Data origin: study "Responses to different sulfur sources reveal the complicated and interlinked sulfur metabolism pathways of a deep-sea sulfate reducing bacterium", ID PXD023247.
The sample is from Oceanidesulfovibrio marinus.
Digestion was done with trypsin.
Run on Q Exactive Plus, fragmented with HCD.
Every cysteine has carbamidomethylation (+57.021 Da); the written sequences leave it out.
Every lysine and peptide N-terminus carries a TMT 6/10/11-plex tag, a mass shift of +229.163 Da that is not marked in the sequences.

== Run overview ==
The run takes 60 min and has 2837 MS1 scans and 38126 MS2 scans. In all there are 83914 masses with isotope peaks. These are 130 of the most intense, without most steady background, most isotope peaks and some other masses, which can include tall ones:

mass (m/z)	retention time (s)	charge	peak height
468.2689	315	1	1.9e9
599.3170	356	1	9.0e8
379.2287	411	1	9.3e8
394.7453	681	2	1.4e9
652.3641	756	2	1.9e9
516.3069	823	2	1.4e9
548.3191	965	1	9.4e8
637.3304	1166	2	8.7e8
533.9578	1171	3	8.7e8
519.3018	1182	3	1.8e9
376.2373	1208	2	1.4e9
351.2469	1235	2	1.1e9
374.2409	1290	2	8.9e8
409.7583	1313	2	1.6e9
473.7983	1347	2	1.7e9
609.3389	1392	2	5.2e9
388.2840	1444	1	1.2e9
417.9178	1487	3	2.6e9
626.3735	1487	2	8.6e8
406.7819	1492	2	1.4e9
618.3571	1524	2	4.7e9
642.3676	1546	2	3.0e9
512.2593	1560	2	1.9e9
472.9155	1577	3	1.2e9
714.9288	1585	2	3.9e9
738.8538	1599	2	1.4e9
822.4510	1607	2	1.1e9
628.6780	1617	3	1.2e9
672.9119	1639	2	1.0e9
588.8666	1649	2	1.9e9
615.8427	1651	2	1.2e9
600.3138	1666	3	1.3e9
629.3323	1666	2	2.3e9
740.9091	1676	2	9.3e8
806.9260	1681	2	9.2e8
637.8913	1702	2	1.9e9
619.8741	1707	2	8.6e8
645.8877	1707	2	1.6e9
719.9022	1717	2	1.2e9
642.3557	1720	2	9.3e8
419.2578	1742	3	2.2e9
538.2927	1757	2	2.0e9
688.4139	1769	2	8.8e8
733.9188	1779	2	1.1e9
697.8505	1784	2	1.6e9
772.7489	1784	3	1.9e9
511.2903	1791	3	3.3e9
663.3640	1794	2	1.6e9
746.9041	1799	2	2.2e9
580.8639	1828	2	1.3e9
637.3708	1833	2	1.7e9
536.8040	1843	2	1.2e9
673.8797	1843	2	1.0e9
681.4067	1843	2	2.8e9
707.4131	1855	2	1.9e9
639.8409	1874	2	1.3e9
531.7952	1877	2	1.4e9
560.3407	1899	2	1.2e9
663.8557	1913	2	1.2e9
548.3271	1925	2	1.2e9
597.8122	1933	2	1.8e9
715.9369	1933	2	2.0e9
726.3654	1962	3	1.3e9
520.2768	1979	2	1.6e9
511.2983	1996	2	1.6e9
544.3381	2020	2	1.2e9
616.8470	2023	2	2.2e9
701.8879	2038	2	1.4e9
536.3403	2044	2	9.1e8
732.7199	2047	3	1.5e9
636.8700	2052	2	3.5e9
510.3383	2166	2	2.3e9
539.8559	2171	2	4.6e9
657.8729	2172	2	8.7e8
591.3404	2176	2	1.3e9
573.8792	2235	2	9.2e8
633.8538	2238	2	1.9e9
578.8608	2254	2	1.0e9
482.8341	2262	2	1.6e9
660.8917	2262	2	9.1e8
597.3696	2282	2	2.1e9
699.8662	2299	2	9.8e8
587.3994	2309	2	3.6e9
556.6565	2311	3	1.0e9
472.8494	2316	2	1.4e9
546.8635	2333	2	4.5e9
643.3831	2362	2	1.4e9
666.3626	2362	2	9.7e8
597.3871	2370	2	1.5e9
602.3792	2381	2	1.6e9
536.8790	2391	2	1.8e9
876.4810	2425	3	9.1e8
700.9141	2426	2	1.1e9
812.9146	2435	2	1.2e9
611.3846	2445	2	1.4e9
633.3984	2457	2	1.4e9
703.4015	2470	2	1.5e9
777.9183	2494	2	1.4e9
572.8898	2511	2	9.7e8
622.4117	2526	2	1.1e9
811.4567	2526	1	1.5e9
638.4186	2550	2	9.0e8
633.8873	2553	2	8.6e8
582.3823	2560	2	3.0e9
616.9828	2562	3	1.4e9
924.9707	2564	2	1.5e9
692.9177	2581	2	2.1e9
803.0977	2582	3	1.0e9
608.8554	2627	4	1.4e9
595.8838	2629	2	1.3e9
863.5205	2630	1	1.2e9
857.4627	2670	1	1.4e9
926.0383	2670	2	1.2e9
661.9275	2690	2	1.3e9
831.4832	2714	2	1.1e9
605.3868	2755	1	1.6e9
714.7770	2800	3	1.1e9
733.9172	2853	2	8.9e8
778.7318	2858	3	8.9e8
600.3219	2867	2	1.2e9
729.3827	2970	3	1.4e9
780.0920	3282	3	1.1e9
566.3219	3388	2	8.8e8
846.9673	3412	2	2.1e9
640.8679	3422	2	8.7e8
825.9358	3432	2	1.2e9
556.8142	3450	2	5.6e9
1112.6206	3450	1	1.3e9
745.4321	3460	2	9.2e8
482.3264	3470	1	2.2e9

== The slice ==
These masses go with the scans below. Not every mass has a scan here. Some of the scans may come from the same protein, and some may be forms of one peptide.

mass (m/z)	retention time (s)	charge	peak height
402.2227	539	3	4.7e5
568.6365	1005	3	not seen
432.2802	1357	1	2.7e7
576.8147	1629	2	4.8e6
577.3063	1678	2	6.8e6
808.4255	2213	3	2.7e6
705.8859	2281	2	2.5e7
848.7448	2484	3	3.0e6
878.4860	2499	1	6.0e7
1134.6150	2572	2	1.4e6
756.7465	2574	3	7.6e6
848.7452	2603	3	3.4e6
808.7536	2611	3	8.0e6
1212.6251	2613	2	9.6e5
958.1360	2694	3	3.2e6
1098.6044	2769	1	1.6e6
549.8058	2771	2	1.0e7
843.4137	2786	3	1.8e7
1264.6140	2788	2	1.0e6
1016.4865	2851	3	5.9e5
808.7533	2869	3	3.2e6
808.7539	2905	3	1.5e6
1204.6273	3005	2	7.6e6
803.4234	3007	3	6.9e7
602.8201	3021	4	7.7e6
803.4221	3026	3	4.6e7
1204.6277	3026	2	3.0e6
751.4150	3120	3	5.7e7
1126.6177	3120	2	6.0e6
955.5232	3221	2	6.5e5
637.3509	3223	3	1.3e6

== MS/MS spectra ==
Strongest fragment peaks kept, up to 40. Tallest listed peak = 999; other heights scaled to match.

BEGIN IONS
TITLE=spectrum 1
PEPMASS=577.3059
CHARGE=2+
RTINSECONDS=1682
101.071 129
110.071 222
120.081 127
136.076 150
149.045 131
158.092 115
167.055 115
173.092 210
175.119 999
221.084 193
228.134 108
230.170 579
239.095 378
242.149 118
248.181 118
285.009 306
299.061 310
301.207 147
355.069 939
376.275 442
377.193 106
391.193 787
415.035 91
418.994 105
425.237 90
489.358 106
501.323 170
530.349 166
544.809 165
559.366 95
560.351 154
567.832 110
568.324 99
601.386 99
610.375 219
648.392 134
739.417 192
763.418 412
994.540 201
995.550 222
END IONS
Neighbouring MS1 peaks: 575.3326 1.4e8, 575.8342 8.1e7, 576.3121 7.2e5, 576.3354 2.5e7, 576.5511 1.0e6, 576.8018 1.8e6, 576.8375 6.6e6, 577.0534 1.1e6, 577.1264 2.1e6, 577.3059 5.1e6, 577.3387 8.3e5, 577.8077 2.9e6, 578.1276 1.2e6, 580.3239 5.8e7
Suggested sequence: ASLFN[+0.9840]TDR [almost certain]
From: GDP-mannose 4,6-dehydratase (gmd, A0A6P1ZKI0)
Marked peaks: 175.119 y1 | 391.193 y3 | 301.207 b1 | 501.323 b3 | 648.392 b4 | 763.418 b5 | 158.092 y1-NH3 | 120.081 immonium F | 230.170 intact tag

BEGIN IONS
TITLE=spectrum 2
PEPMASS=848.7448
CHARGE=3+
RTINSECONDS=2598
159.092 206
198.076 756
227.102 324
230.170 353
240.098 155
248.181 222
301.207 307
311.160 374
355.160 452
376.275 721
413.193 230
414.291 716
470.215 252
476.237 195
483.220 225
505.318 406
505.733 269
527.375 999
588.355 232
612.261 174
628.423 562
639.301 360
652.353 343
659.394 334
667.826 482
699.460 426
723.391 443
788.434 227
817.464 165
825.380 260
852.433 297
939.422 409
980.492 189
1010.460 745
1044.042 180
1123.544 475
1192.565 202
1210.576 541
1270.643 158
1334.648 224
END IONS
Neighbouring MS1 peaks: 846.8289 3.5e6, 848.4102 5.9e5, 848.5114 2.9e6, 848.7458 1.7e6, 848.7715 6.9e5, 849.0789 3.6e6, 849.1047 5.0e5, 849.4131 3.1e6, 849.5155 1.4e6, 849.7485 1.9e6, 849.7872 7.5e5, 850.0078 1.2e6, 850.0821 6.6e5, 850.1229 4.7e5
Suggested sequence: MDYWNALSPEQQEAM[+15.9949]EK [almost certain]
From: ABC transporter substrate-binding protein (DQK91_16210, A0A6P1ZEA1)
Marked peaks: 376.275 y1 | 505.318 y2 | 652.353 y3 | 723.391 y4 | 852.433 y5 | 980.492 y6 | 1334.648 y9 | 667.826 y9 2+ | 476.237 b2 | 639.301 b3 | 825.380 b4 | 939.422 b5 | 1010.460 b6 | 1123.544 b7 | 1210.576 b8 | 588.355 y3-CH4SO | 659.394 y4-CH4SO | 788.434 y5-CH4SO | 1270.643 y9-CH4SO | 1192.565 b8-H2O | 227.102 int(PE) | 355.160 int(PEQ) | 483.220 int(PEQQ) | 612.261 int(PEQQE) | 159.092 immonium W | 230.170 intact tag

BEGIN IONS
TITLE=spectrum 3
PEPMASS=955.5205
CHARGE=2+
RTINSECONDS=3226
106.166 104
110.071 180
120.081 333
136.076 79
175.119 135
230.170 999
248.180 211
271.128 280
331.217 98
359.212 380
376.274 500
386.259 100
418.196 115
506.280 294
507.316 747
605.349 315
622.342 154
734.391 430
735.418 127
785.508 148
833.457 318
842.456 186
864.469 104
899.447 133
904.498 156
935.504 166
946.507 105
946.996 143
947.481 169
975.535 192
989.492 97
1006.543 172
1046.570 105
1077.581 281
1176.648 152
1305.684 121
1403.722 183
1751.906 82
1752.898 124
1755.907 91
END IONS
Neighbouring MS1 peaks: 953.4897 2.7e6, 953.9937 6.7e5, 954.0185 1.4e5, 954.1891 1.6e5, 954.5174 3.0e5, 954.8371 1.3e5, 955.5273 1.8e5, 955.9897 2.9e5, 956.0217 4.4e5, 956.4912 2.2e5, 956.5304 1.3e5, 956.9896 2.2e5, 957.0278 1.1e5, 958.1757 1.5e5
Suggested sequence: EFVEVAAAELDMK [almost certain]
From: GDP-mannose 4,6-dehydratase (gmd, A0A6P1ZKI0)
Marked peaks: 376.274 y1 | 507.316 y2 | 622.342 y3 | 864.469 y5 | 935.504 y6 | 1006.543 y7 | 1077.581 y8 | 1176.648 y9 | 1305.684 y10 | 359.212 b1 | 506.280 b2 | 605.349 b3 | 734.391 b4 | 833.457 b5 | 904.498 b6 | 975.535 b7 | 1046.570 b8 | 1403.722 b11 | 331.217 a1 | 946.507 precursor-H2O 2+ | 120.081 immonium F | 230.170 intact tag

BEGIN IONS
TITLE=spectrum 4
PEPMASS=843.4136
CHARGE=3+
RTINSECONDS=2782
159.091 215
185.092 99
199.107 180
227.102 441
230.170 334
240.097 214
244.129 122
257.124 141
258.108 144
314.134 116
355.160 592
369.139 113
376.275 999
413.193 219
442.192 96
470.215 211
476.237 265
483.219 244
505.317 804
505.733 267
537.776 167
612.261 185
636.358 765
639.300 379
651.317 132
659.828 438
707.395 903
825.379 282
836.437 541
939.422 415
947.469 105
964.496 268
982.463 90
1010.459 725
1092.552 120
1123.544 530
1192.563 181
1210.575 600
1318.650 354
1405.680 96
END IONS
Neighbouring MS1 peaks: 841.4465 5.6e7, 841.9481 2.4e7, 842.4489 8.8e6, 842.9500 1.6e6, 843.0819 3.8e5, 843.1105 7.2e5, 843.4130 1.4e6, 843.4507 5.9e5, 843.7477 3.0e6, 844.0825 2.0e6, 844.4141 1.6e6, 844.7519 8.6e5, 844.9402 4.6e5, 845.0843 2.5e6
Compared with scan 2, the neutral mass is about 15.99 Da lighter. The peaks in common include scan 2's b3, b4, b5, b6, b7, b8, y1 and y2. Moved by the same mass: scan 2's y3 to 636.358, y4 to 707.395, y5 to 836.437, y6 to 964.496, y9 to 1318.650.
Suggested sequence: MDYWNALSPEQQEAMEK [almost certain]
From: ABC transporter substrate-binding protein (DQK91_16210, A0A6P1ZEA1)
Marked peaks: 376.275 y1 | 505.317 y2 | 636.358 y3 | 707.395 y4 | 836.437 y5 | 964.496 y6 | 1092.552 y7 | 1318.650 y9 | 659.828 y9 2+ | 1405.680 y10 | 476.237 b2 | 639.300 b3 | 825.379 b4 | 939.422 b5 | 1010.459 b6 | 1123.544 b7 | 1210.575 b8 | 947.469 y6-NH3 | 537.776 y7-H2O 2+ | 651.317 y9-NH3 2+ | 1192.563 b8-H2O | 982.463 a6 | 185.092 int(SP) | 199.107 int(PE-CO) | 227.102 int(PE) | 240.097 int(EQ-H2O) | 257.124 int(QQ) | 258.108 int(EQ) | 314.134 int(SPE) | 355.160 int(PEQ) | 442.192 int(SPEQ) | 483.219 int(PEQQ) | 612.261 int(PEQQE) | 159.091 immonium W | 230.170 intact tag

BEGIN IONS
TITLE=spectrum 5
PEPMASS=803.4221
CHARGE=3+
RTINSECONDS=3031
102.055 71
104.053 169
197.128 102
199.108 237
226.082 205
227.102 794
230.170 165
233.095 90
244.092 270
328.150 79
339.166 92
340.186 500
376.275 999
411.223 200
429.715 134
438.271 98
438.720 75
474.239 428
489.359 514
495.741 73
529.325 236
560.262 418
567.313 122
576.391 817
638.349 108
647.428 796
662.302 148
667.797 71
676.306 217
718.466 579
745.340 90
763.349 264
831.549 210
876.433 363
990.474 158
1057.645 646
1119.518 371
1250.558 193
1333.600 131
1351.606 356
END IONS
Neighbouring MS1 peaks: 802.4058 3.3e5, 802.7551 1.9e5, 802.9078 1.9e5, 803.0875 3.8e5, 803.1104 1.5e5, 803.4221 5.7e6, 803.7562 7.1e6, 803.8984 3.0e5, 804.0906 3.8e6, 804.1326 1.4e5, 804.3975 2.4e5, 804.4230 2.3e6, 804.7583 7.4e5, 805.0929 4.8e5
Suggested sequence: EN[+0.9840]GMTINEMTPELAASLK [almost certain]
From: ABC transporter substrate-binding protein (DQK91_16210, A0A6P1ZEA1)
Marked peaks: 376.275 y1 | 489.359 y2 | 576.391 y3 | 647.428 y4 | 718.466 y5 | 831.549 y6 | 1057.645 y8 | 529.325 y8 2+ | 474.239 b2 | 662.302 b4 | 763.349 b5 | 876.433 b6 | 990.474 b7 | 1119.518 b8 | 1250.558 b9 | 1351.606 b10 | 745.340 b5-H2O | 1333.600 b10-H2O | 199.108 int(TP) | 226.082 int(NE-H2O) | 227.102 int(PE) | 233.095 int(MT) | 244.092 int(NE) | 328.150 int(TPE) | 340.186 int(PEL) | 411.223 int(PELA) | 102.055 immonium E | 104.053 immonium M | 230.170 intact tag

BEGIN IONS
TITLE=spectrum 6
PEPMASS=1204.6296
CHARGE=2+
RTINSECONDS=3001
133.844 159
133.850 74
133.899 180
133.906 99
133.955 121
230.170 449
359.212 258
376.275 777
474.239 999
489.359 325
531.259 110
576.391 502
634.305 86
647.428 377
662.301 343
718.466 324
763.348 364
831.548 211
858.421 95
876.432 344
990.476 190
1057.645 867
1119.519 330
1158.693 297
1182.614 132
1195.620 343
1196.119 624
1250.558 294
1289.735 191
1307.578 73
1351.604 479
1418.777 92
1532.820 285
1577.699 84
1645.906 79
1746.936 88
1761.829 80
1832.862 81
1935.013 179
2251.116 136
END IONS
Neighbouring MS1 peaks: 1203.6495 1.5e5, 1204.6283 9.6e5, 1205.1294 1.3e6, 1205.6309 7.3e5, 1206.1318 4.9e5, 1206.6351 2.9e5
The same neutral mass as scan 5, in a different charge state. The peaks in common include that scan's b10, y1, y2, y3, y4, y5, y6 and y8.
Suggested sequence: EN[+0.9840]GMTINEMTPELAASLK [almost certain]
From: ABC transporter substrate-binding protein (DQK91_16210, A0A6P1ZEA1)
Marked peaks: 376.275 y1 | 489.359 y2 | 576.391 y3 | 647.428 y4 | 718.466 y5 | 831.548 y6 | 1057.645 y8 | 1158.693 y9 | 1289.735 y10 | 1418.777 y11 | 1532.820 y12 | 1645.906 y13 | 1746.936 y14 | 1935.013 y16 | 359.212 b1 | 474.239 b2 | 531.259 b3 | 662.301 b4 | 763.348 b5 | 876.432 b6 | 990.476 b7 | 1119.519 b8 | 1250.558 b9 | 1351.604 b10 | 1577.699 b12 | 1761.829 b14 | 1832.862 b15 | 858.421 b6-H2O | 634.305 a4 | 1195.620 precursor-H2O 2+ | 1196.119 precursor-NH3 2+ | 230.170 intact tag

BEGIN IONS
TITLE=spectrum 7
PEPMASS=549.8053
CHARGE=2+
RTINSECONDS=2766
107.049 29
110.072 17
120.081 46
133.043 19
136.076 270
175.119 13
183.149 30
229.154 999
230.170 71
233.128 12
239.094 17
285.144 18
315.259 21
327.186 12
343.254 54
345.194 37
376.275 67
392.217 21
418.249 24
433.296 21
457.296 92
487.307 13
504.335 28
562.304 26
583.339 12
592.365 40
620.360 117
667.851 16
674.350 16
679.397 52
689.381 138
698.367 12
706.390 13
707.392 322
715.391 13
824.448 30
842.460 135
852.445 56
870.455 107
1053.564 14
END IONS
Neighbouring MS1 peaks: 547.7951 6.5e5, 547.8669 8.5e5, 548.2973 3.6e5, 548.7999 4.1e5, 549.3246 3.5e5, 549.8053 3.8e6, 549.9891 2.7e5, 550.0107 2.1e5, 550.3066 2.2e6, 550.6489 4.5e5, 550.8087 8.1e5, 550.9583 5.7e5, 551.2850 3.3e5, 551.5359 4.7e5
Suggested sequence: LNYSYPL [highly likely]
From: ABC transporter substrate-binding protein (DQK91_16210, A0A6P1ZEA1)
Marked peaks: 229.154 y2 | 392.217 y3 | 343.254 b1 | 457.296 b2 | 620.360 b3 | 707.392 b4 | 870.455 b5 | 689.381 b4-H2O | 852.445 b5-H2O | 315.259 a1 | 592.365 a3 | 679.397 a4 | 842.460 a5 | 136.076 immonium Y | 230.170 intact tag

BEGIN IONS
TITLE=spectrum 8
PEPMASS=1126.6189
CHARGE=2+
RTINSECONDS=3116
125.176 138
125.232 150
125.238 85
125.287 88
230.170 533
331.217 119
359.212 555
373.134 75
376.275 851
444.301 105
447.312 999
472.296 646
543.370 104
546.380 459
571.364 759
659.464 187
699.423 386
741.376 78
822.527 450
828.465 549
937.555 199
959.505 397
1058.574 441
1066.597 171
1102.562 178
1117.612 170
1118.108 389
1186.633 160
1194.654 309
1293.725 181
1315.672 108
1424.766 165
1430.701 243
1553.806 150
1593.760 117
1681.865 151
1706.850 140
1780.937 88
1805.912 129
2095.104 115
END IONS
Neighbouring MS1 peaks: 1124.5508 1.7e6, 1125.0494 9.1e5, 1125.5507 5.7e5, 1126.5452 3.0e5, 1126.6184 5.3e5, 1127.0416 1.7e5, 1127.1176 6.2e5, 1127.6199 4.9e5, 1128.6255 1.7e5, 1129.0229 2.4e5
Suggested sequence: ELVQEMVQEDYLVAK [almost certain]
From: GDP-mannose 4,6-dehydratase (gmd, A0A6P1ZKI0)
Marked peaks: 376.275 y1 | 447.312 y2 | 546.380 y3 | 659.464 y4 | 822.527 y5 | 937.555 y6 | 1066.597 y7 | 1194.654 y8 | 1293.725 y9 | 1424.766 y10 | 1553.806 y11 | 1681.865 y12 | 1780.937 y13 | 359.212 b1 | 472.296 b2 | 571.364 b3 | 699.423 b4 | 828.465 b5 | 959.505 b6 | 1058.574 b7 | 1186.633 b8 | 1315.672 b9 | 1430.701 b10 | 1593.760 b11 | 1706.850 b12 | 1805.912 b13 | 331.217 a1 | 444.301 a2 | 543.370 a3 | 1117.612 precursor-H2O 2+ | 1118.108 precursor-NH3 2+ | 373.134 int(QED) | 230.170 intact tag

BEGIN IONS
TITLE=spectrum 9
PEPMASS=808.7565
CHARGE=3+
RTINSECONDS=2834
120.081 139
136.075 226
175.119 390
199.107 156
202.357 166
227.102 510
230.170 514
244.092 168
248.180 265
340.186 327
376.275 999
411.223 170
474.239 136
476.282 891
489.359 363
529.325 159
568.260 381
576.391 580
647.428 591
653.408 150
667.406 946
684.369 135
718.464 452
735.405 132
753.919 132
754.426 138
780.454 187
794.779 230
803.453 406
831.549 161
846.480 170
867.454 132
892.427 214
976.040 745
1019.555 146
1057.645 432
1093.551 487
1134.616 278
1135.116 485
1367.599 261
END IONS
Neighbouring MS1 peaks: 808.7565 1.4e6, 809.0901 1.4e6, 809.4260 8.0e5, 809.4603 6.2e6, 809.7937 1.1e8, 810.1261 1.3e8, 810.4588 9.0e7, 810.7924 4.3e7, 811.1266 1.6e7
Compared with scan 6, this peptide measures about 16.00 Da heavier. Recurring here: scan 6's b2, y1, y2, y3, y4, y5, y6 and y8. Moved by the same mass: that scan's b6 to 892.427, b10 to 1367.599.
Suggested sequence: EN[+0.9840]GM[+15.9949]TINEMTPELAASLK [almost certain]
From: ABC transporter substrate-binding protein (DQK91_16210, A0A6P1ZEA1)
Marked peaks: 376.275 y1 | 489.359 y2 | 576.391 y3 | 647.428 y4 | 718.464 y5 | 831.549 y6 | 1057.645 y8 | 529.325 y8 2+ | 474.239 b2 | 892.427 b6 | 1367.599 b10 | 340.186 int(PEL) | 411.223 int(PELA) | 230.170 intact tag

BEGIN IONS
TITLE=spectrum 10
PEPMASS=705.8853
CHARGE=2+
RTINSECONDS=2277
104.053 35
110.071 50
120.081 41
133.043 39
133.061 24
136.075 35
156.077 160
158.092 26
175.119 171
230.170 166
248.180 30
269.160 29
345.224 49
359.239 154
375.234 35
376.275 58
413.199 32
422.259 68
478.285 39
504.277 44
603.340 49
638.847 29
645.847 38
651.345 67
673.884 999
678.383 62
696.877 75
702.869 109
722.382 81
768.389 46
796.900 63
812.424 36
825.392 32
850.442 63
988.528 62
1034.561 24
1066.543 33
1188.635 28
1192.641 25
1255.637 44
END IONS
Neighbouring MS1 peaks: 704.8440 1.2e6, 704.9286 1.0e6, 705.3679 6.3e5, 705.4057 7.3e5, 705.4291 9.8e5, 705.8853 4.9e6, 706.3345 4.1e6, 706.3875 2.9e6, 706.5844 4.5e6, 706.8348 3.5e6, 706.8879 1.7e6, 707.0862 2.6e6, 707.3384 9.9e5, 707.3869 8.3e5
Suggested sequence: M[+15.9949]YLGNLDALR [highly likely]
From: GDP-mannose 4,6-dehydratase (gmd, A0A6P1ZKI0)
Marked peaks: 175.119 y1 | 359.239 y3 | 1034.561 y9 | 158.092 y1-NH3 | 988.528 b7-CH4SO | 673.884 precursor-CH4SO 2+ | 696.877 precursor-H2O 2+ | 104.053 immonium M | 136.075 immonium Y | 230.170 intact tag

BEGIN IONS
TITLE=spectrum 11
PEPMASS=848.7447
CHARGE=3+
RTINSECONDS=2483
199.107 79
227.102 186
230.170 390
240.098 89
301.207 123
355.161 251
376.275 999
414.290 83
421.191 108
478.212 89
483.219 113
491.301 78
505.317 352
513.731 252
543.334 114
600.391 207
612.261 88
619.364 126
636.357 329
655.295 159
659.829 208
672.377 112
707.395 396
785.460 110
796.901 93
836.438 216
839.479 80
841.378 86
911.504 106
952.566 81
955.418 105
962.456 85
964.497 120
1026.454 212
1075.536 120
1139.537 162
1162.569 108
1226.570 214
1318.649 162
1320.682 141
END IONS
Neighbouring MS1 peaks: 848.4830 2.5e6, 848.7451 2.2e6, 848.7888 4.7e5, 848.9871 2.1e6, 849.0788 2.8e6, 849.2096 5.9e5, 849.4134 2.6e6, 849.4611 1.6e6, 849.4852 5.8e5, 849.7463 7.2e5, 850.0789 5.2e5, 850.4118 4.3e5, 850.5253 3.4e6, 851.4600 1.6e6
Compared with scan 4, the neutral mass is about 15.99 Da heavier. The peaks in common include scan 4's y1, y2, y3, y4, y5, y6, y9 and y9 2+. Shifted by that mass: that scan's b3 to 655.295, b4 to 841.378, b5 to 955.418, b6 to 1026.454, b7 to 1139.537.
Suggested sequence: M[+15.9949]DYWNALSPEQQEAMEK [almost certain]
From: ABC transporter substrate-binding protein (DQK91_16210, A0A6P1ZEA1)
Marked peaks: 376.275 y1 | 505.317 y2 | 636.357 y3 | 707.395 y4 | 836.438 y5 | 964.497 y6 | 1318.649 y9 | 659.829 y9 2+ | 655.295 b3 | 841.378 b4 | 955.418 b5 | 1026.454 b6 | 1139.537 b7 | 1226.570 b8 | 1075.536 y7-NH3 | 962.456 b6-CH4SO | 1162.569 b8-CH4SO | 199.107 int(PE-CO) | 227.102 int(PE) | 355.161 int(PEQ) | 483.219 int(PEQQ) | 612.261 int(PEQQE) | 230.170 intact tag

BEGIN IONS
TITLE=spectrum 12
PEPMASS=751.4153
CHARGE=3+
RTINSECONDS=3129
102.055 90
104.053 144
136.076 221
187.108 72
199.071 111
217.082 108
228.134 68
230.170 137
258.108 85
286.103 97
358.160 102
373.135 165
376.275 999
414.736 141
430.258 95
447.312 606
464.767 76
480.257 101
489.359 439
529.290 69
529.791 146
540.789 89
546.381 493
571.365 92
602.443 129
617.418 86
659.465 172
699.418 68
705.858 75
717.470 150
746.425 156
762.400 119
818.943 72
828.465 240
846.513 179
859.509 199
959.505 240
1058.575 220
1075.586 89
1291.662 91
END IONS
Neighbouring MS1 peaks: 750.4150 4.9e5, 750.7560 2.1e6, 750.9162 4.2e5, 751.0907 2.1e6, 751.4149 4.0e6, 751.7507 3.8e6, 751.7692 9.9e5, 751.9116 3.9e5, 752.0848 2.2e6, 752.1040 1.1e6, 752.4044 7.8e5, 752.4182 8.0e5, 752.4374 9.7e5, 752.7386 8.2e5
The same neutral mass as scan 8, in a different charge state and at about the same time. Shared peaks include scan 8's b4, b5, b6, b7, y1, y2, y3 and y4.
Suggested sequence: ELVQEMVQEDYLVAK [almost certain]
From: GDP-mannose 4,6-dehydratase (gmd, A0A6P1ZKI0)
Marked peaks: 376.275 y1 | 447.312 y2 | 546.381 y3 | 659.465 y4 | 571.365 b3 | 699.418 b4 | 828.465 b5 | 959.505 b6 | 1058.575 b7 | 228.134 int(VQ) | 258.108 int(QE) | 373.135 int(QED) | 102.055 immonium E | 104.053 immonium M | 136.076 immonium Y | 230.170 intact tag

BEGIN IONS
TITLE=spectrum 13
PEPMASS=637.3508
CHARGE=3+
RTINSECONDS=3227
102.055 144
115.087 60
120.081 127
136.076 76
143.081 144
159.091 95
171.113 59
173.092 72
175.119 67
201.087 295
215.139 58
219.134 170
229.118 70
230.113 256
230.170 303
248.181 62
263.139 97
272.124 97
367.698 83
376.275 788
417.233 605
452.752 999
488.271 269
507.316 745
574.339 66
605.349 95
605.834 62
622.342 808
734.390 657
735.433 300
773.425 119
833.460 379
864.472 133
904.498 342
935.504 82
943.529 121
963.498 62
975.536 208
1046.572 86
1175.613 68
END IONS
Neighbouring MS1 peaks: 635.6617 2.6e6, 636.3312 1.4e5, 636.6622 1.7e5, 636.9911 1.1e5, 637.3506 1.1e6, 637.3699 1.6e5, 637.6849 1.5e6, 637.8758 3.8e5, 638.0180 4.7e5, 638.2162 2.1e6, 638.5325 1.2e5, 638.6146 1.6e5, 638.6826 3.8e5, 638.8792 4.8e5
The same neutral mass as scan 3, at another charge and at about the same time. The peaks in common include that scan's b6, b7, b8, y1, y2, y3, y5 and y6.
Suggested sequence: EFVEVAAAELDMK [almost certain]
From: GDP-mannose 4,6-dehydratase (gmd, A0A6P1ZKI0)
Marked peaks: 376.275 y1 | 507.316 y2 | 622.342 y3 | 735.433 y4 | 864.472 y5 | 935.504 y6 | 605.349 b3 | 734.390 b4 | 833.460 b5 | 904.498 b6 | 975.536 b7 | 1046.572 b8 | 1175.613 b9 | 488.271 b2-H2O | 115.087 int(AA-CO) | 143.081 int(AA) | 171.113 int(VA) | 173.092 int(AE-CO) | 201.087 int(AE) | 229.118 int(VE) | 272.124 int(AAE) | 102.055 immonium E | 120.081 immonium F | 230.170 intact tag

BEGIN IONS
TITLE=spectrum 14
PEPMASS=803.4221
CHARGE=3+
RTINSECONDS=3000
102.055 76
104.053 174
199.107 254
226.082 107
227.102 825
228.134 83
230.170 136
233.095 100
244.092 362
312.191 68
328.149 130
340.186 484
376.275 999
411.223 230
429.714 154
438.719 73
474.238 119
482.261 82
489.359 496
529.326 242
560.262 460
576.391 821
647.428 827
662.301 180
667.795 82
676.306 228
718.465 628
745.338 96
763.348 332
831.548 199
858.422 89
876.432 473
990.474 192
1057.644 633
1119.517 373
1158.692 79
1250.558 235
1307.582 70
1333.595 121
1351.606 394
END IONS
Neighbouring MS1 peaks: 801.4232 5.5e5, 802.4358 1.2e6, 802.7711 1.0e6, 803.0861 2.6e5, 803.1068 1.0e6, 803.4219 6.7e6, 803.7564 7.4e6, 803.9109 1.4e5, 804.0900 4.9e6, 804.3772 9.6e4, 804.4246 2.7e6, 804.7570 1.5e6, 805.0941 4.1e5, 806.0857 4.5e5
Same precursor as scan 5. Shared peaks include scan 5's y1, y2, y3, y4, y5, y6, y8 and y8 2+.
Suggested sequence: EN[+0.9840]GMTINEMTPELAASLK [almost certain]
From: ABC transporter substrate-binding protein (DQK91_16210, A0A6P1ZEA1)
Marked peaks: 376.275 y1 | 489.359 y2 | 576.391 y3 | 647.428 y4 | 718.465 y5 | 831.548 y6 | 1057.644 y8 | 529.326 y8 2+ | 1158.692 y9 | 474.238 b2 | 662.301 b4 | 763.348 b5 | 876.432 b6 | 990.474 b7 | 1119.517 b8 | 1250.558 b9 | 1351.606 b10 | 745.338 b5-H2O | 858.422 b6-H2O | 1333.595 b10-H2O | 199.107 int(TP) | 226.082 int(NE-H2O) | 227.102 int(PE) | 228.134 int(IN) | 233.095 int(MT) | 244.092 int(NE) | 328.149 int(TPE) | 340.186 int(PEL) | 411.223 int(PELA) | 482.261 int(PELAA) | 102.055 immonium E | 104.053 immonium M | 230.170 intact tag

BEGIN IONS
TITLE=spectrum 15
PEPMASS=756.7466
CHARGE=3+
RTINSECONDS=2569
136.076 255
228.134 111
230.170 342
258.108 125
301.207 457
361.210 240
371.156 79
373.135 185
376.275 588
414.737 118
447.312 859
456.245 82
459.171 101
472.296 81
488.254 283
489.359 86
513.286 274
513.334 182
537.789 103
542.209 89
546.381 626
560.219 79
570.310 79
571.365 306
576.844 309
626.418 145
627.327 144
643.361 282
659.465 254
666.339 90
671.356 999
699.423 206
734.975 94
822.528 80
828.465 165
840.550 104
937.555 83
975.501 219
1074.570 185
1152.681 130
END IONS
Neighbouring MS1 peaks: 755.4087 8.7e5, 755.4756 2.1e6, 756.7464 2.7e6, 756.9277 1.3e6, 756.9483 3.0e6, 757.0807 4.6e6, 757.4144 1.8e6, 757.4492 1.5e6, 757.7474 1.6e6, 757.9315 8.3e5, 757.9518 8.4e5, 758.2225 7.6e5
Relative to scan 12, this peptide measures about 15.99 Da heavier. Recurring here: that scan's b3, b4, b5, y1, y2, y3 and y4. Shifted by that mass: scan 12's b6 to 975.501, b7 to 1074.570.
Suggested sequence: ELVQEM[+15.9949]VQEDYLVAK [almost certain]
From: GDP-mannose 4,6-dehydratase (gmd, A0A6P1ZKI0)
Marked peaks: 376.275 y1 | 447.312 y2 | 546.381 y3 | 659.465 y4 | 822.528 y5 | 937.555 y6 | 472.296 b2 | 571.365 b3 | 699.423 b4 | 828.465 b5 | 975.501 b6 | 1074.570 b7 | 228.134 int(VQ) | 258.108 int(QE) | 373.135 int(QED) | 136.076 immonium Y | 230.170 intact tag

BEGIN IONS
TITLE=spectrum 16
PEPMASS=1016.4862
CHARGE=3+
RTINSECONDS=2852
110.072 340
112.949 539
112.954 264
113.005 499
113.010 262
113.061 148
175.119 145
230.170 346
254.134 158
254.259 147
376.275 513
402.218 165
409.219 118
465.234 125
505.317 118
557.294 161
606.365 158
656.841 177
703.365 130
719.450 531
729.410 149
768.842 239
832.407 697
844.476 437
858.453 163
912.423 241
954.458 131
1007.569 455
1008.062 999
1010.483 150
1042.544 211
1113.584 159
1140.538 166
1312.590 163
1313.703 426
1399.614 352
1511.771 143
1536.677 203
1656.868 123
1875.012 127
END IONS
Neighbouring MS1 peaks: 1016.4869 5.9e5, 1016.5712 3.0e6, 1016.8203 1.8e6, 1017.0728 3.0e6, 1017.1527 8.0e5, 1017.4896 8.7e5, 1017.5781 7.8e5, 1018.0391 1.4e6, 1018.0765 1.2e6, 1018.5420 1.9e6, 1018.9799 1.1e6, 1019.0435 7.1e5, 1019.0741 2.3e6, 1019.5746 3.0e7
Suggested sequence: GDGMLEPIAQAAQHSGDLDAAMTEAYR [highly likely]
From: Acylneuraminate cytidylyltransferase family protein (DQK91_10540, A0A6P1ZFX3)
Marked peaks: 175.119 y1 | 409.219 y3 | 912.423 y8 | 1140.538 y10 | 1312.590 y12 | 1399.614 y13 | 1536.677 y14 | 768.842 y14 2+ | 402.218 b2 | 703.365 b5 | 832.407 b6 | 1042.544 b8 | 1113.584 b9 | 1511.771 b13 | 954.458 b17 2+ | 1010.483 precursor-H2O 3+ | 110.072 immonium H | 230.170 intact tag
Another precursor seems to contribute: DRVEELLNDITEK (2+, m/z 1016.57): 376.275 y1 | 505.317 y2 | 606.365 y3 | 719.450 y4 | 729.410 b4 | 858.453 b5 | 1656.868 b12

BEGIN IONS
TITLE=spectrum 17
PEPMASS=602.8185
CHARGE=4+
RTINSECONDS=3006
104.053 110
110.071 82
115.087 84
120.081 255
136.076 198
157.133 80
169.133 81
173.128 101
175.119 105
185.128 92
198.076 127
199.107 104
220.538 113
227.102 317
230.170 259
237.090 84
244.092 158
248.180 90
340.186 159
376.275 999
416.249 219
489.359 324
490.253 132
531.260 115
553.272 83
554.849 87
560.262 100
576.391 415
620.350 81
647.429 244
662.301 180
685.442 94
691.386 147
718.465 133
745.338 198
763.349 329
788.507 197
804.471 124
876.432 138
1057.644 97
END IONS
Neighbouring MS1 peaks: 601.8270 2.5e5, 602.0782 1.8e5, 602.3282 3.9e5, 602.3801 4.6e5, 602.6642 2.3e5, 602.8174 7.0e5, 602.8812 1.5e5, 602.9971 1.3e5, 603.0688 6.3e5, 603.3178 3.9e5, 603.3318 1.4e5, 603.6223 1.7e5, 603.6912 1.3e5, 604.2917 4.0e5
The same neutral mass as scan 6, at another charge and at about the same time. Recurring here: that scan's b5, b6, y1, y2, y3, y4, y5 and y8.
Suggested sequence: EN[+0.9840]GMTINEMTPELAASLK [highly likely]
From: ABC transporter substrate-binding protein (DQK91_16210, A0A6P1ZEA1)
Marked peaks: 376.275 y1 | 489.359 y2 | 576.391 y3 | 647.429 y4 | 718.465 y5 | 1057.644 y8 | 531.260 b3 | 662.301 b4 | 763.349 b5 | 876.432 b6 | 745.338 b5-H2O | 157.133 int(LA-CO) | 185.128 int(LA) | 199.107 int(TP) | 227.102 int(PE) | 244.092 int(NE) | 340.186 int(PEL) | 104.053 immonium M | 230.170 intact tag

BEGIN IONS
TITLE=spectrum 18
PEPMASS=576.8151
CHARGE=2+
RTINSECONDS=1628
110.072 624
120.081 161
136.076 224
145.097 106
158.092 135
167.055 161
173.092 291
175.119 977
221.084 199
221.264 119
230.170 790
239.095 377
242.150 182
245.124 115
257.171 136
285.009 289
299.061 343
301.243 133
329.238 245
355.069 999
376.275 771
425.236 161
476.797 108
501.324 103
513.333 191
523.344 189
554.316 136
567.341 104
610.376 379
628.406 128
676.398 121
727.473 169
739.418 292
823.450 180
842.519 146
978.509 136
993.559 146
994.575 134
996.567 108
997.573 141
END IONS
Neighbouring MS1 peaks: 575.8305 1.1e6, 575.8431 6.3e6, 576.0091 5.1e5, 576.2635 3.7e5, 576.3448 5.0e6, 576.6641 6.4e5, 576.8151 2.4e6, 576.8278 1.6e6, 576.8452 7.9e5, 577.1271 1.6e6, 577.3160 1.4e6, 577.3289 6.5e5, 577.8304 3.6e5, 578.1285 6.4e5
Suggested sequence: ASLFNTDR [highly likely]
From: GDP-mannose 4,6-dehydratase (gmd, A0A6P1ZKI0)
Marked peaks: 175.119 y1 | 501.324 b3 | 978.509 b7 | 158.092 y1-NH3 | 120.081 immonium F | 230.170 intact tag

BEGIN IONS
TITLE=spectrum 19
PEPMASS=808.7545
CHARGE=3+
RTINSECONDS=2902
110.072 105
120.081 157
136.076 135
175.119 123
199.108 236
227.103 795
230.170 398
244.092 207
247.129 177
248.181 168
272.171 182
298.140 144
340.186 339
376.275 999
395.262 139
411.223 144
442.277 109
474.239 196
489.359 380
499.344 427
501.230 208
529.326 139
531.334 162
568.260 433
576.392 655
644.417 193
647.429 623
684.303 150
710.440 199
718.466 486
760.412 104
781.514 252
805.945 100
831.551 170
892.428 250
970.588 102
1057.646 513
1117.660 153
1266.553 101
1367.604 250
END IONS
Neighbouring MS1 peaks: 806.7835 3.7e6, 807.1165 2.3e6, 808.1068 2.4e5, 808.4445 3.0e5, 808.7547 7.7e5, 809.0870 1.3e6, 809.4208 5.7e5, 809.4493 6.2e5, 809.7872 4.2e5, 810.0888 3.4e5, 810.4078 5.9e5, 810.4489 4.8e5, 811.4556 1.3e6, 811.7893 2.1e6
Same precursor as scan 9. Recurring here: scan 9's y1, y2, y3, y4, y5, y6, y8 and y8 2+.
Suggested sequence: EN[+0.9840]GM[+15.9949]TINEMTPELAASLK [almost certain]
From: ABC transporter substrate-binding protein (DQK91_16210, A0A6P1ZEA1)
Marked peaks: 376.275 y1 | 489.359 y2 | 576.392 y3 | 647.429 y4 | 718.466 y5 | 831.551 y6 | 1057.646 y8 | 529.326 y8 2+ | 474.239 b2 | 892.428 b6 | 1266.553 b9 | 1367.604 b10 | 199.108 int(TP) | 227.103 int(PE) | 244.092 int(NE) | 340.186 int(PEL) | 411.223 int(PELA) | 230.170 intact tag

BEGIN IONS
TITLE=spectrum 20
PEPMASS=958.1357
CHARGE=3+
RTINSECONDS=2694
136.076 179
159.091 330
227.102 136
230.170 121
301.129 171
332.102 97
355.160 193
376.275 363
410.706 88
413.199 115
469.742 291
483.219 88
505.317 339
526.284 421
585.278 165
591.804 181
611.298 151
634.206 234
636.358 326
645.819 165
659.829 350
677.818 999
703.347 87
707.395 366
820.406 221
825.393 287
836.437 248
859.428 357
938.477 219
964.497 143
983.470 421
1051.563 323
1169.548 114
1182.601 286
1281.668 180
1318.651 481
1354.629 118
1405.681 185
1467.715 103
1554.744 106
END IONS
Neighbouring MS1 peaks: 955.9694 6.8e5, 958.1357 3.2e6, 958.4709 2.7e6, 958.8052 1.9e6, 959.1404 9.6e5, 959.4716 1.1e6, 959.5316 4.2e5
Compared with scan 11, this peptide measures about 328.17 Da heavier. Recurring here: scan 11's y1, y2, y3, y4, y5, y6, y9 and y9 2+. Moved by the same mass: that scan's b3 to 983.470 (b6 here), b4 to 1169.548 (b7 here), b6 to 1354.629 (b9 here), b7 to 1467.715 (b10 here), b8 to 1554.744 (b11 here).
Suggested sequence: TINM[+15.9949]DYWNALSPEQQEAMEK [almost certain]
From: ABC transporter substrate-binding protein (DQK91_16210, A0A6P1ZEA1)
Marked peaks: 376.275 y1 | 505.317 y2 | 636.358 y3 | 707.395 y4 | 836.437 y5 | 964.497 y6 | 611.298 y8 2+ | 1318.651 y9 | 659.829 y9 2+ | 1405.681 y10 | 703.347 y10 2+ | 820.406 b5 | 983.470 b6 | 1169.548 b7 | 1354.629 b9 | 1467.715 b10 | 1554.744 b11 | 227.102 int(PE) | 301.129 int(WN) | 355.160 int(PEQ) | 483.219 int(PEQQ) | 136.076 immonium Y | 159.091 immonium W | 230.170 intact tag

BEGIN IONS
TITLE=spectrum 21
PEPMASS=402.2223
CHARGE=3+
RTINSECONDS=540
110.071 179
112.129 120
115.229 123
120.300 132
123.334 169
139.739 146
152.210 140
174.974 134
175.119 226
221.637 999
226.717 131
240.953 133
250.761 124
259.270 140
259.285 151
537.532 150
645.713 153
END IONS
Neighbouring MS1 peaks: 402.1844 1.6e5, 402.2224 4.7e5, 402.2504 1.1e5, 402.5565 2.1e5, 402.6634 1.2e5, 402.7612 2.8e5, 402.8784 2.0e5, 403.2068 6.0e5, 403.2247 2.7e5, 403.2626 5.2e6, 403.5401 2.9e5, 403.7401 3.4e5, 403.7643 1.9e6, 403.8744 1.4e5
Suggested sequence: unknown

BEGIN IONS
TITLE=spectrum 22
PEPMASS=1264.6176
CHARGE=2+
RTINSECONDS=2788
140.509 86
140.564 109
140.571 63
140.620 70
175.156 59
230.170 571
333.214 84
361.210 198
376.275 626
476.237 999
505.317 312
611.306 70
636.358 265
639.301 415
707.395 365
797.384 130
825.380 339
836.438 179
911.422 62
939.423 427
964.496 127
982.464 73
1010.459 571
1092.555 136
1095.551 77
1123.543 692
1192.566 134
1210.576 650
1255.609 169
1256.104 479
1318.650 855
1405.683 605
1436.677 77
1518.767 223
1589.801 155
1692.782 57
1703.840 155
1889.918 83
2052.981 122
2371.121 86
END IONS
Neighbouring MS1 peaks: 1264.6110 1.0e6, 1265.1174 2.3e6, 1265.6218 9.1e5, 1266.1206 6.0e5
The same neutral mass as scan 4, at another charge and at about the same time. Recurring here: scan 4's y2, y3, y4, y5, y6, y7, y9 and y10.
Suggested sequence: MDYWNALSPEQQEAMEK [almost certain]
From: ABC transporter substrate-binding protein (DQK91_16210, A0A6P1ZEA1)
Marked peaks: 376.275 y1 | 505.317 y2 | 636.358 y3 | 707.395 y4 | 836.438 y5 | 964.496 y6 | 1092.555 y7 | 611.306 y8 2+ | 1318.650 y9 | 1405.683 y10 | 1518.767 y11 | 1589.801 y12 | 1703.840 y13 | 1889.918 y14 | 2052.981 y15 | 361.210 b1 | 476.237 b2 | 639.301 b3 | 825.380 b4 | 939.423 b5 | 1010.459 b6 | 1123.543 b7 | 1210.576 b8 | 1436.677 b10 | 1692.782 b12 | 1192.566 b8-H2O | 333.214 a1 | 797.384 a4 | 911.422 a5 | 982.464 a6 | 1095.551 a7 | 1255.609 precursor-H2O 2+ | 1256.104 precursor-NH3 2+ | 230.170 intact tag

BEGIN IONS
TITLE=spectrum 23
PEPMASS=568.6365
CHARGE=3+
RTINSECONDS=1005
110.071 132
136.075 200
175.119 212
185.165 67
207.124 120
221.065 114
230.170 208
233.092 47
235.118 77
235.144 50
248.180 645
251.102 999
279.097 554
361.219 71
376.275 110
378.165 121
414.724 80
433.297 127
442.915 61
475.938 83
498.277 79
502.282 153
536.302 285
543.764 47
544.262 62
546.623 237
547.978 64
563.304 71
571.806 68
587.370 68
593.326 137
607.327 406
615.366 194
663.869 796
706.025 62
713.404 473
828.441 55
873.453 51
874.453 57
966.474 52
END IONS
Suggested sequence: DYVIATGEQHSVR [about even]
From: GDP-mannose 4,6-dehydratase (gmd, A0A6P1ZKI0), if the peptide is right
Marked peaks: 175.119 y1 | 361.219 y3 | 498.277 y4 | 607.327 b3 | 966.474 y9-H2O | 110.071 immonium H | 136.075 immonium Y | 230.170 intact tag

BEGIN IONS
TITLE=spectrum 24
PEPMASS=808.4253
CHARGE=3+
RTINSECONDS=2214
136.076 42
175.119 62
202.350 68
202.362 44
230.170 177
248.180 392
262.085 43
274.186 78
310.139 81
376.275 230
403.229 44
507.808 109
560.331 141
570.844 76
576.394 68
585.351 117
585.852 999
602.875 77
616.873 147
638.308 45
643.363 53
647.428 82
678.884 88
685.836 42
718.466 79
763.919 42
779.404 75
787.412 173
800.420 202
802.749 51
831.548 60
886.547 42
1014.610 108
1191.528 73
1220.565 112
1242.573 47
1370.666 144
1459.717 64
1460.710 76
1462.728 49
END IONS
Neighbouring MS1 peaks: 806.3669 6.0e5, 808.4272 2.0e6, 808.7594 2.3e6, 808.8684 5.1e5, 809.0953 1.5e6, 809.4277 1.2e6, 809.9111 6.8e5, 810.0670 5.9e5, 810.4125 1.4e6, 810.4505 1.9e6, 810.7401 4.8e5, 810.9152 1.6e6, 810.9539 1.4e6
Against scan 19, this peptide measures about 0.99 Da lighter. Shared peaks include scan 19's y1, y3, y4, y5 and y6.
Suggested sequence: ENGM[+15.9949]TINEMTPELAASLK [about even]; ENGMTINEM[+15.9949]TPELAASLK [less likely]
Localization is not certain.
From: ABC transporter substrate-binding protein (DQK91_16210, A0A6P1ZEA1)
Marked peaks for the first candidate: 376.275 y1 | 576.394 y3 | 647.428 y4 | 718.466 y5 | 831.548 y6 | 570.844 y9-H2O 2+ | 802.749 precursor-NH3 3+ | 230.170 intact tag

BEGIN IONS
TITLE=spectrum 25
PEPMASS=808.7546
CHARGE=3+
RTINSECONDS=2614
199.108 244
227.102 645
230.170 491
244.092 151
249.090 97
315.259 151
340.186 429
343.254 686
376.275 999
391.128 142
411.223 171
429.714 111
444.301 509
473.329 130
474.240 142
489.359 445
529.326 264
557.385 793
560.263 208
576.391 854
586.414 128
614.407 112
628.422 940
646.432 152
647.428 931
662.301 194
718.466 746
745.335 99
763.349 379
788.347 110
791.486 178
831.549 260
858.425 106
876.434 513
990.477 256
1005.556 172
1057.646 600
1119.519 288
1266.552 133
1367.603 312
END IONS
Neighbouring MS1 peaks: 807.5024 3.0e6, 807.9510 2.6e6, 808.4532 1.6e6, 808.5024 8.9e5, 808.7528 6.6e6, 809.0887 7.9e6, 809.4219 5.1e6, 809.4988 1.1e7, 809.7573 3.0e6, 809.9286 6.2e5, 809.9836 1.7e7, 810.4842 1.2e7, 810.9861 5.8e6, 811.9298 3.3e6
Same precursor as scan 19, but 5 min earlier. A modification may sit on another residue here, which would move the fragments between the two sites. Recurring here: scan 19's y1, y2, y3, y4, y5, y6, y8 and y8 2+.
Suggested sequence: EN[+0.9840]GMTINEM[+15.9949]TPELAASLK [almost certain]
From: ABC transporter substrate-binding protein (DQK91_16210, A0A6P1ZEA1)
Marked peaks: 376.275 y1 | 489.359 y2 | 576.391 y3 | 647.428 y4 | 718.466 y5 | 831.549 y6 | 1057.646 y8 | 529.326 y8 2+ | 474.240 b2 | 662.301 b4 | 763.349 b5 | 876.434 b6 | 990.477 b7 | 1119.519 b8 | 1266.552 b9 | 1367.603 b10 | 745.335 b5-H2O | 858.425 b6-H2O | 199.108 int(TP) | 227.102 int(PE) | 244.092 int(NE) | 249.090 int(M[+15.9949]T) | 340.186 int(PEL) | 391.128 int(NEM[+15.9949]) | 411.223 int(PELA) | 230.170 intact tag

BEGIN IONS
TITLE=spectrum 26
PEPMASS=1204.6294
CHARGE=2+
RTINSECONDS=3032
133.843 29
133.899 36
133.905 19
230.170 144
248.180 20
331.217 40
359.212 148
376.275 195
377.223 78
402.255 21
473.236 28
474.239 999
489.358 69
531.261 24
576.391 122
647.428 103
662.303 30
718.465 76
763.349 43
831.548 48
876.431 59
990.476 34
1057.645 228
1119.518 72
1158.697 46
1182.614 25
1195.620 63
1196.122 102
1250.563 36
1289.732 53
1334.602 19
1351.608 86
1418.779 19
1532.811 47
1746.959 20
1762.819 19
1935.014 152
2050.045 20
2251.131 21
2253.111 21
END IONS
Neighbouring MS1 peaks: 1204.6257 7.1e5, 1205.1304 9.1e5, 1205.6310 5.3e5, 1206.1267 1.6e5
The same neutral mass as scan 5, in a different charge state and at about the same time. Recurring here: scan 5's b10, y1, y2, y3, y4, y5, y6 and y8.
Suggested sequence: EN[+0.9840]GMTINEMTPELAASLK [almost certain]
From: ABC transporter substrate-binding protein (DQK91_16210, A0A6P1ZEA1)
Marked peaks: 376.275 y1 | 489.358 y2 | 576.391 y3 | 647.428 y4 | 718.465 y5 | 831.548 y6 | 1057.645 y8 | 1158.697 y9 | 1289.732 y10 | 1418.779 y11 | 1532.811 y12 | 1746.959 y14 | 1935.014 y16 | 2050.045 y17 | 359.212 b1 | 474.239 b2 | 531.261 b3 | 662.303 b4 | 763.349 b5 | 876.431 b6 | 990.476 b7 | 1119.518 b8 | 1250.563 b9 | 1351.608 b10 | 331.217 a1 | 1195.620 precursor-H2O 2+ | 1196.122 precursor-NH3 2+ | 230.170 intact tag

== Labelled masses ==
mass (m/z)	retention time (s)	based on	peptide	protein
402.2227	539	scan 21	unlabelled	-
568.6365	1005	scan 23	DYVIATGEQHSVR (only a guess)	gmd, if the peptide is right
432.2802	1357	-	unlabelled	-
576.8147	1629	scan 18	ASLFNTDR	gmd
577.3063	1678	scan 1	ASLFN[+0.9840]TDR	gmd
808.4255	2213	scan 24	ENGM[+15.9949]TINEMTPELAASLK (site uncertain)	ABC transporter substrate-binding protein (A0A6P1ZEA1)
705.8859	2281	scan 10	M[+15.9949]YLGNLDALR	gmd
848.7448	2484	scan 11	M[+15.9949]DYWNALSPEQQEAMEK	ABC transporter substrate-binding protein (A0A6P1ZEA1)
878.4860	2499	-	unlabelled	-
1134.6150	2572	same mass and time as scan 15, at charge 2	ELVQEM[+15.9949]VQEDYLVAK	gmd
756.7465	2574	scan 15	ELVQEM[+15.9949]VQEDYLVAK	gmd
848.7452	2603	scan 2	MDYWNALSPEQQEAM[+15.9949]EK	ABC transporter substrate-binding protein (A0A6P1ZEA1)
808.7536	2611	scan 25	EN[+0.9840]GMTINEM[+15.9949]TPELAASLK	ABC transporter substrate-binding protein (A0A6P1ZEA1)
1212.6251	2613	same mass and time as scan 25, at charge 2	EN[+0.9840]GMTINEM[+15.9949]TPELAASLK	ABC transporter substrate-binding protein (A0A6P1ZEA1)
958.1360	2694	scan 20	TINM[+15.9949]DYWNALSPEQQEAMEK	ABC transporter substrate-binding protein (A0A6P1ZEA1)
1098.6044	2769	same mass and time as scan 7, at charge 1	LNYSYPL	ABC transporter substrate-binding protein (A0A6P1ZEA1)
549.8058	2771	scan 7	LNYSYPL	ABC transporter substrate-binding protein (A0A6P1ZEA1)
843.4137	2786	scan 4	MDYWNALSPEQQEAMEK	ABC transporter substrate-binding protein (A0A6P1ZEA1)
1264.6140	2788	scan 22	MDYWNALSPEQQEAMEK	ABC transporter substrate-binding protein (A0A6P1ZEA1)
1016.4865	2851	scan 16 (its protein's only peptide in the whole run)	GDGMLEPIAQAAQHSGDLDAAMTEAYR	Acylneuraminate cytidylyltransferase family protein (A0A6P1ZFX3) (rests on one peptide)
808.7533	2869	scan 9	EN[+0.9840]GM[+15.9949]TINEMTPELAASLK	ABC transporter substrate-binding protein (A0A6P1ZEA1)
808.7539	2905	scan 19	EN[+0.9840]GM[+15.9949]TINEMTPELAASLK	ABC transporter substrate-binding protein (A0A6P1ZEA1)
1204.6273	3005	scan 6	EN[+0.9840]GMTINEMTPELAASLK	ABC transporter substrate-binding protein (A0A6P1ZEA1)
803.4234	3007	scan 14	EN[+0.9840]GMTINEMTPELAASLK	ABC transporter substrate-binding protein (A0A6P1ZEA1)
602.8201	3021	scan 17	EN[+0.9840]GMTINEMTPELAASLK	ABC transporter substrate-binding protein (A0A6P1ZEA1)
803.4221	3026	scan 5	EN[+0.9840]GMTINEMTPELAASLK	ABC transporter substrate-binding protein (A0A6P1ZEA1)
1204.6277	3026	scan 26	EN[+0.9840]GMTINEMTPELAASLK	ABC transporter substrate-binding protein (A0A6P1ZEA1)
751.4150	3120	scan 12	ELVQEMVQEDYLVAK	gmd
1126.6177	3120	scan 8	ELVQEMVQEDYLVAK	gmd
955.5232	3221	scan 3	EFVEVAAAELDMK	gmd
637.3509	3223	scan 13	EFVEVAAAELDMK	gmd

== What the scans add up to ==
- Scans 1, 3, 8, 10, 12, 13, 15 and 18: 4 peptides of GDP-mannose 4,6-dehydratase (gmd, A0A6P1ZKI0). These scans cover residues 36-43, 216-225, 261-273 and 331-345 of its 362 residues. Scan 23 may belong here too.
- Scans 2, 4, 5, 6, 7, 9, 11, 14, 17, 19, 20, 22, 24, 25 and 26: 4 peptides of ABC transporter substrate-binding protein (DQK91_16210, A0A6P1ZEA1). These scans cover residues 225-231, 235-254 and 280-297 of its 327 residues.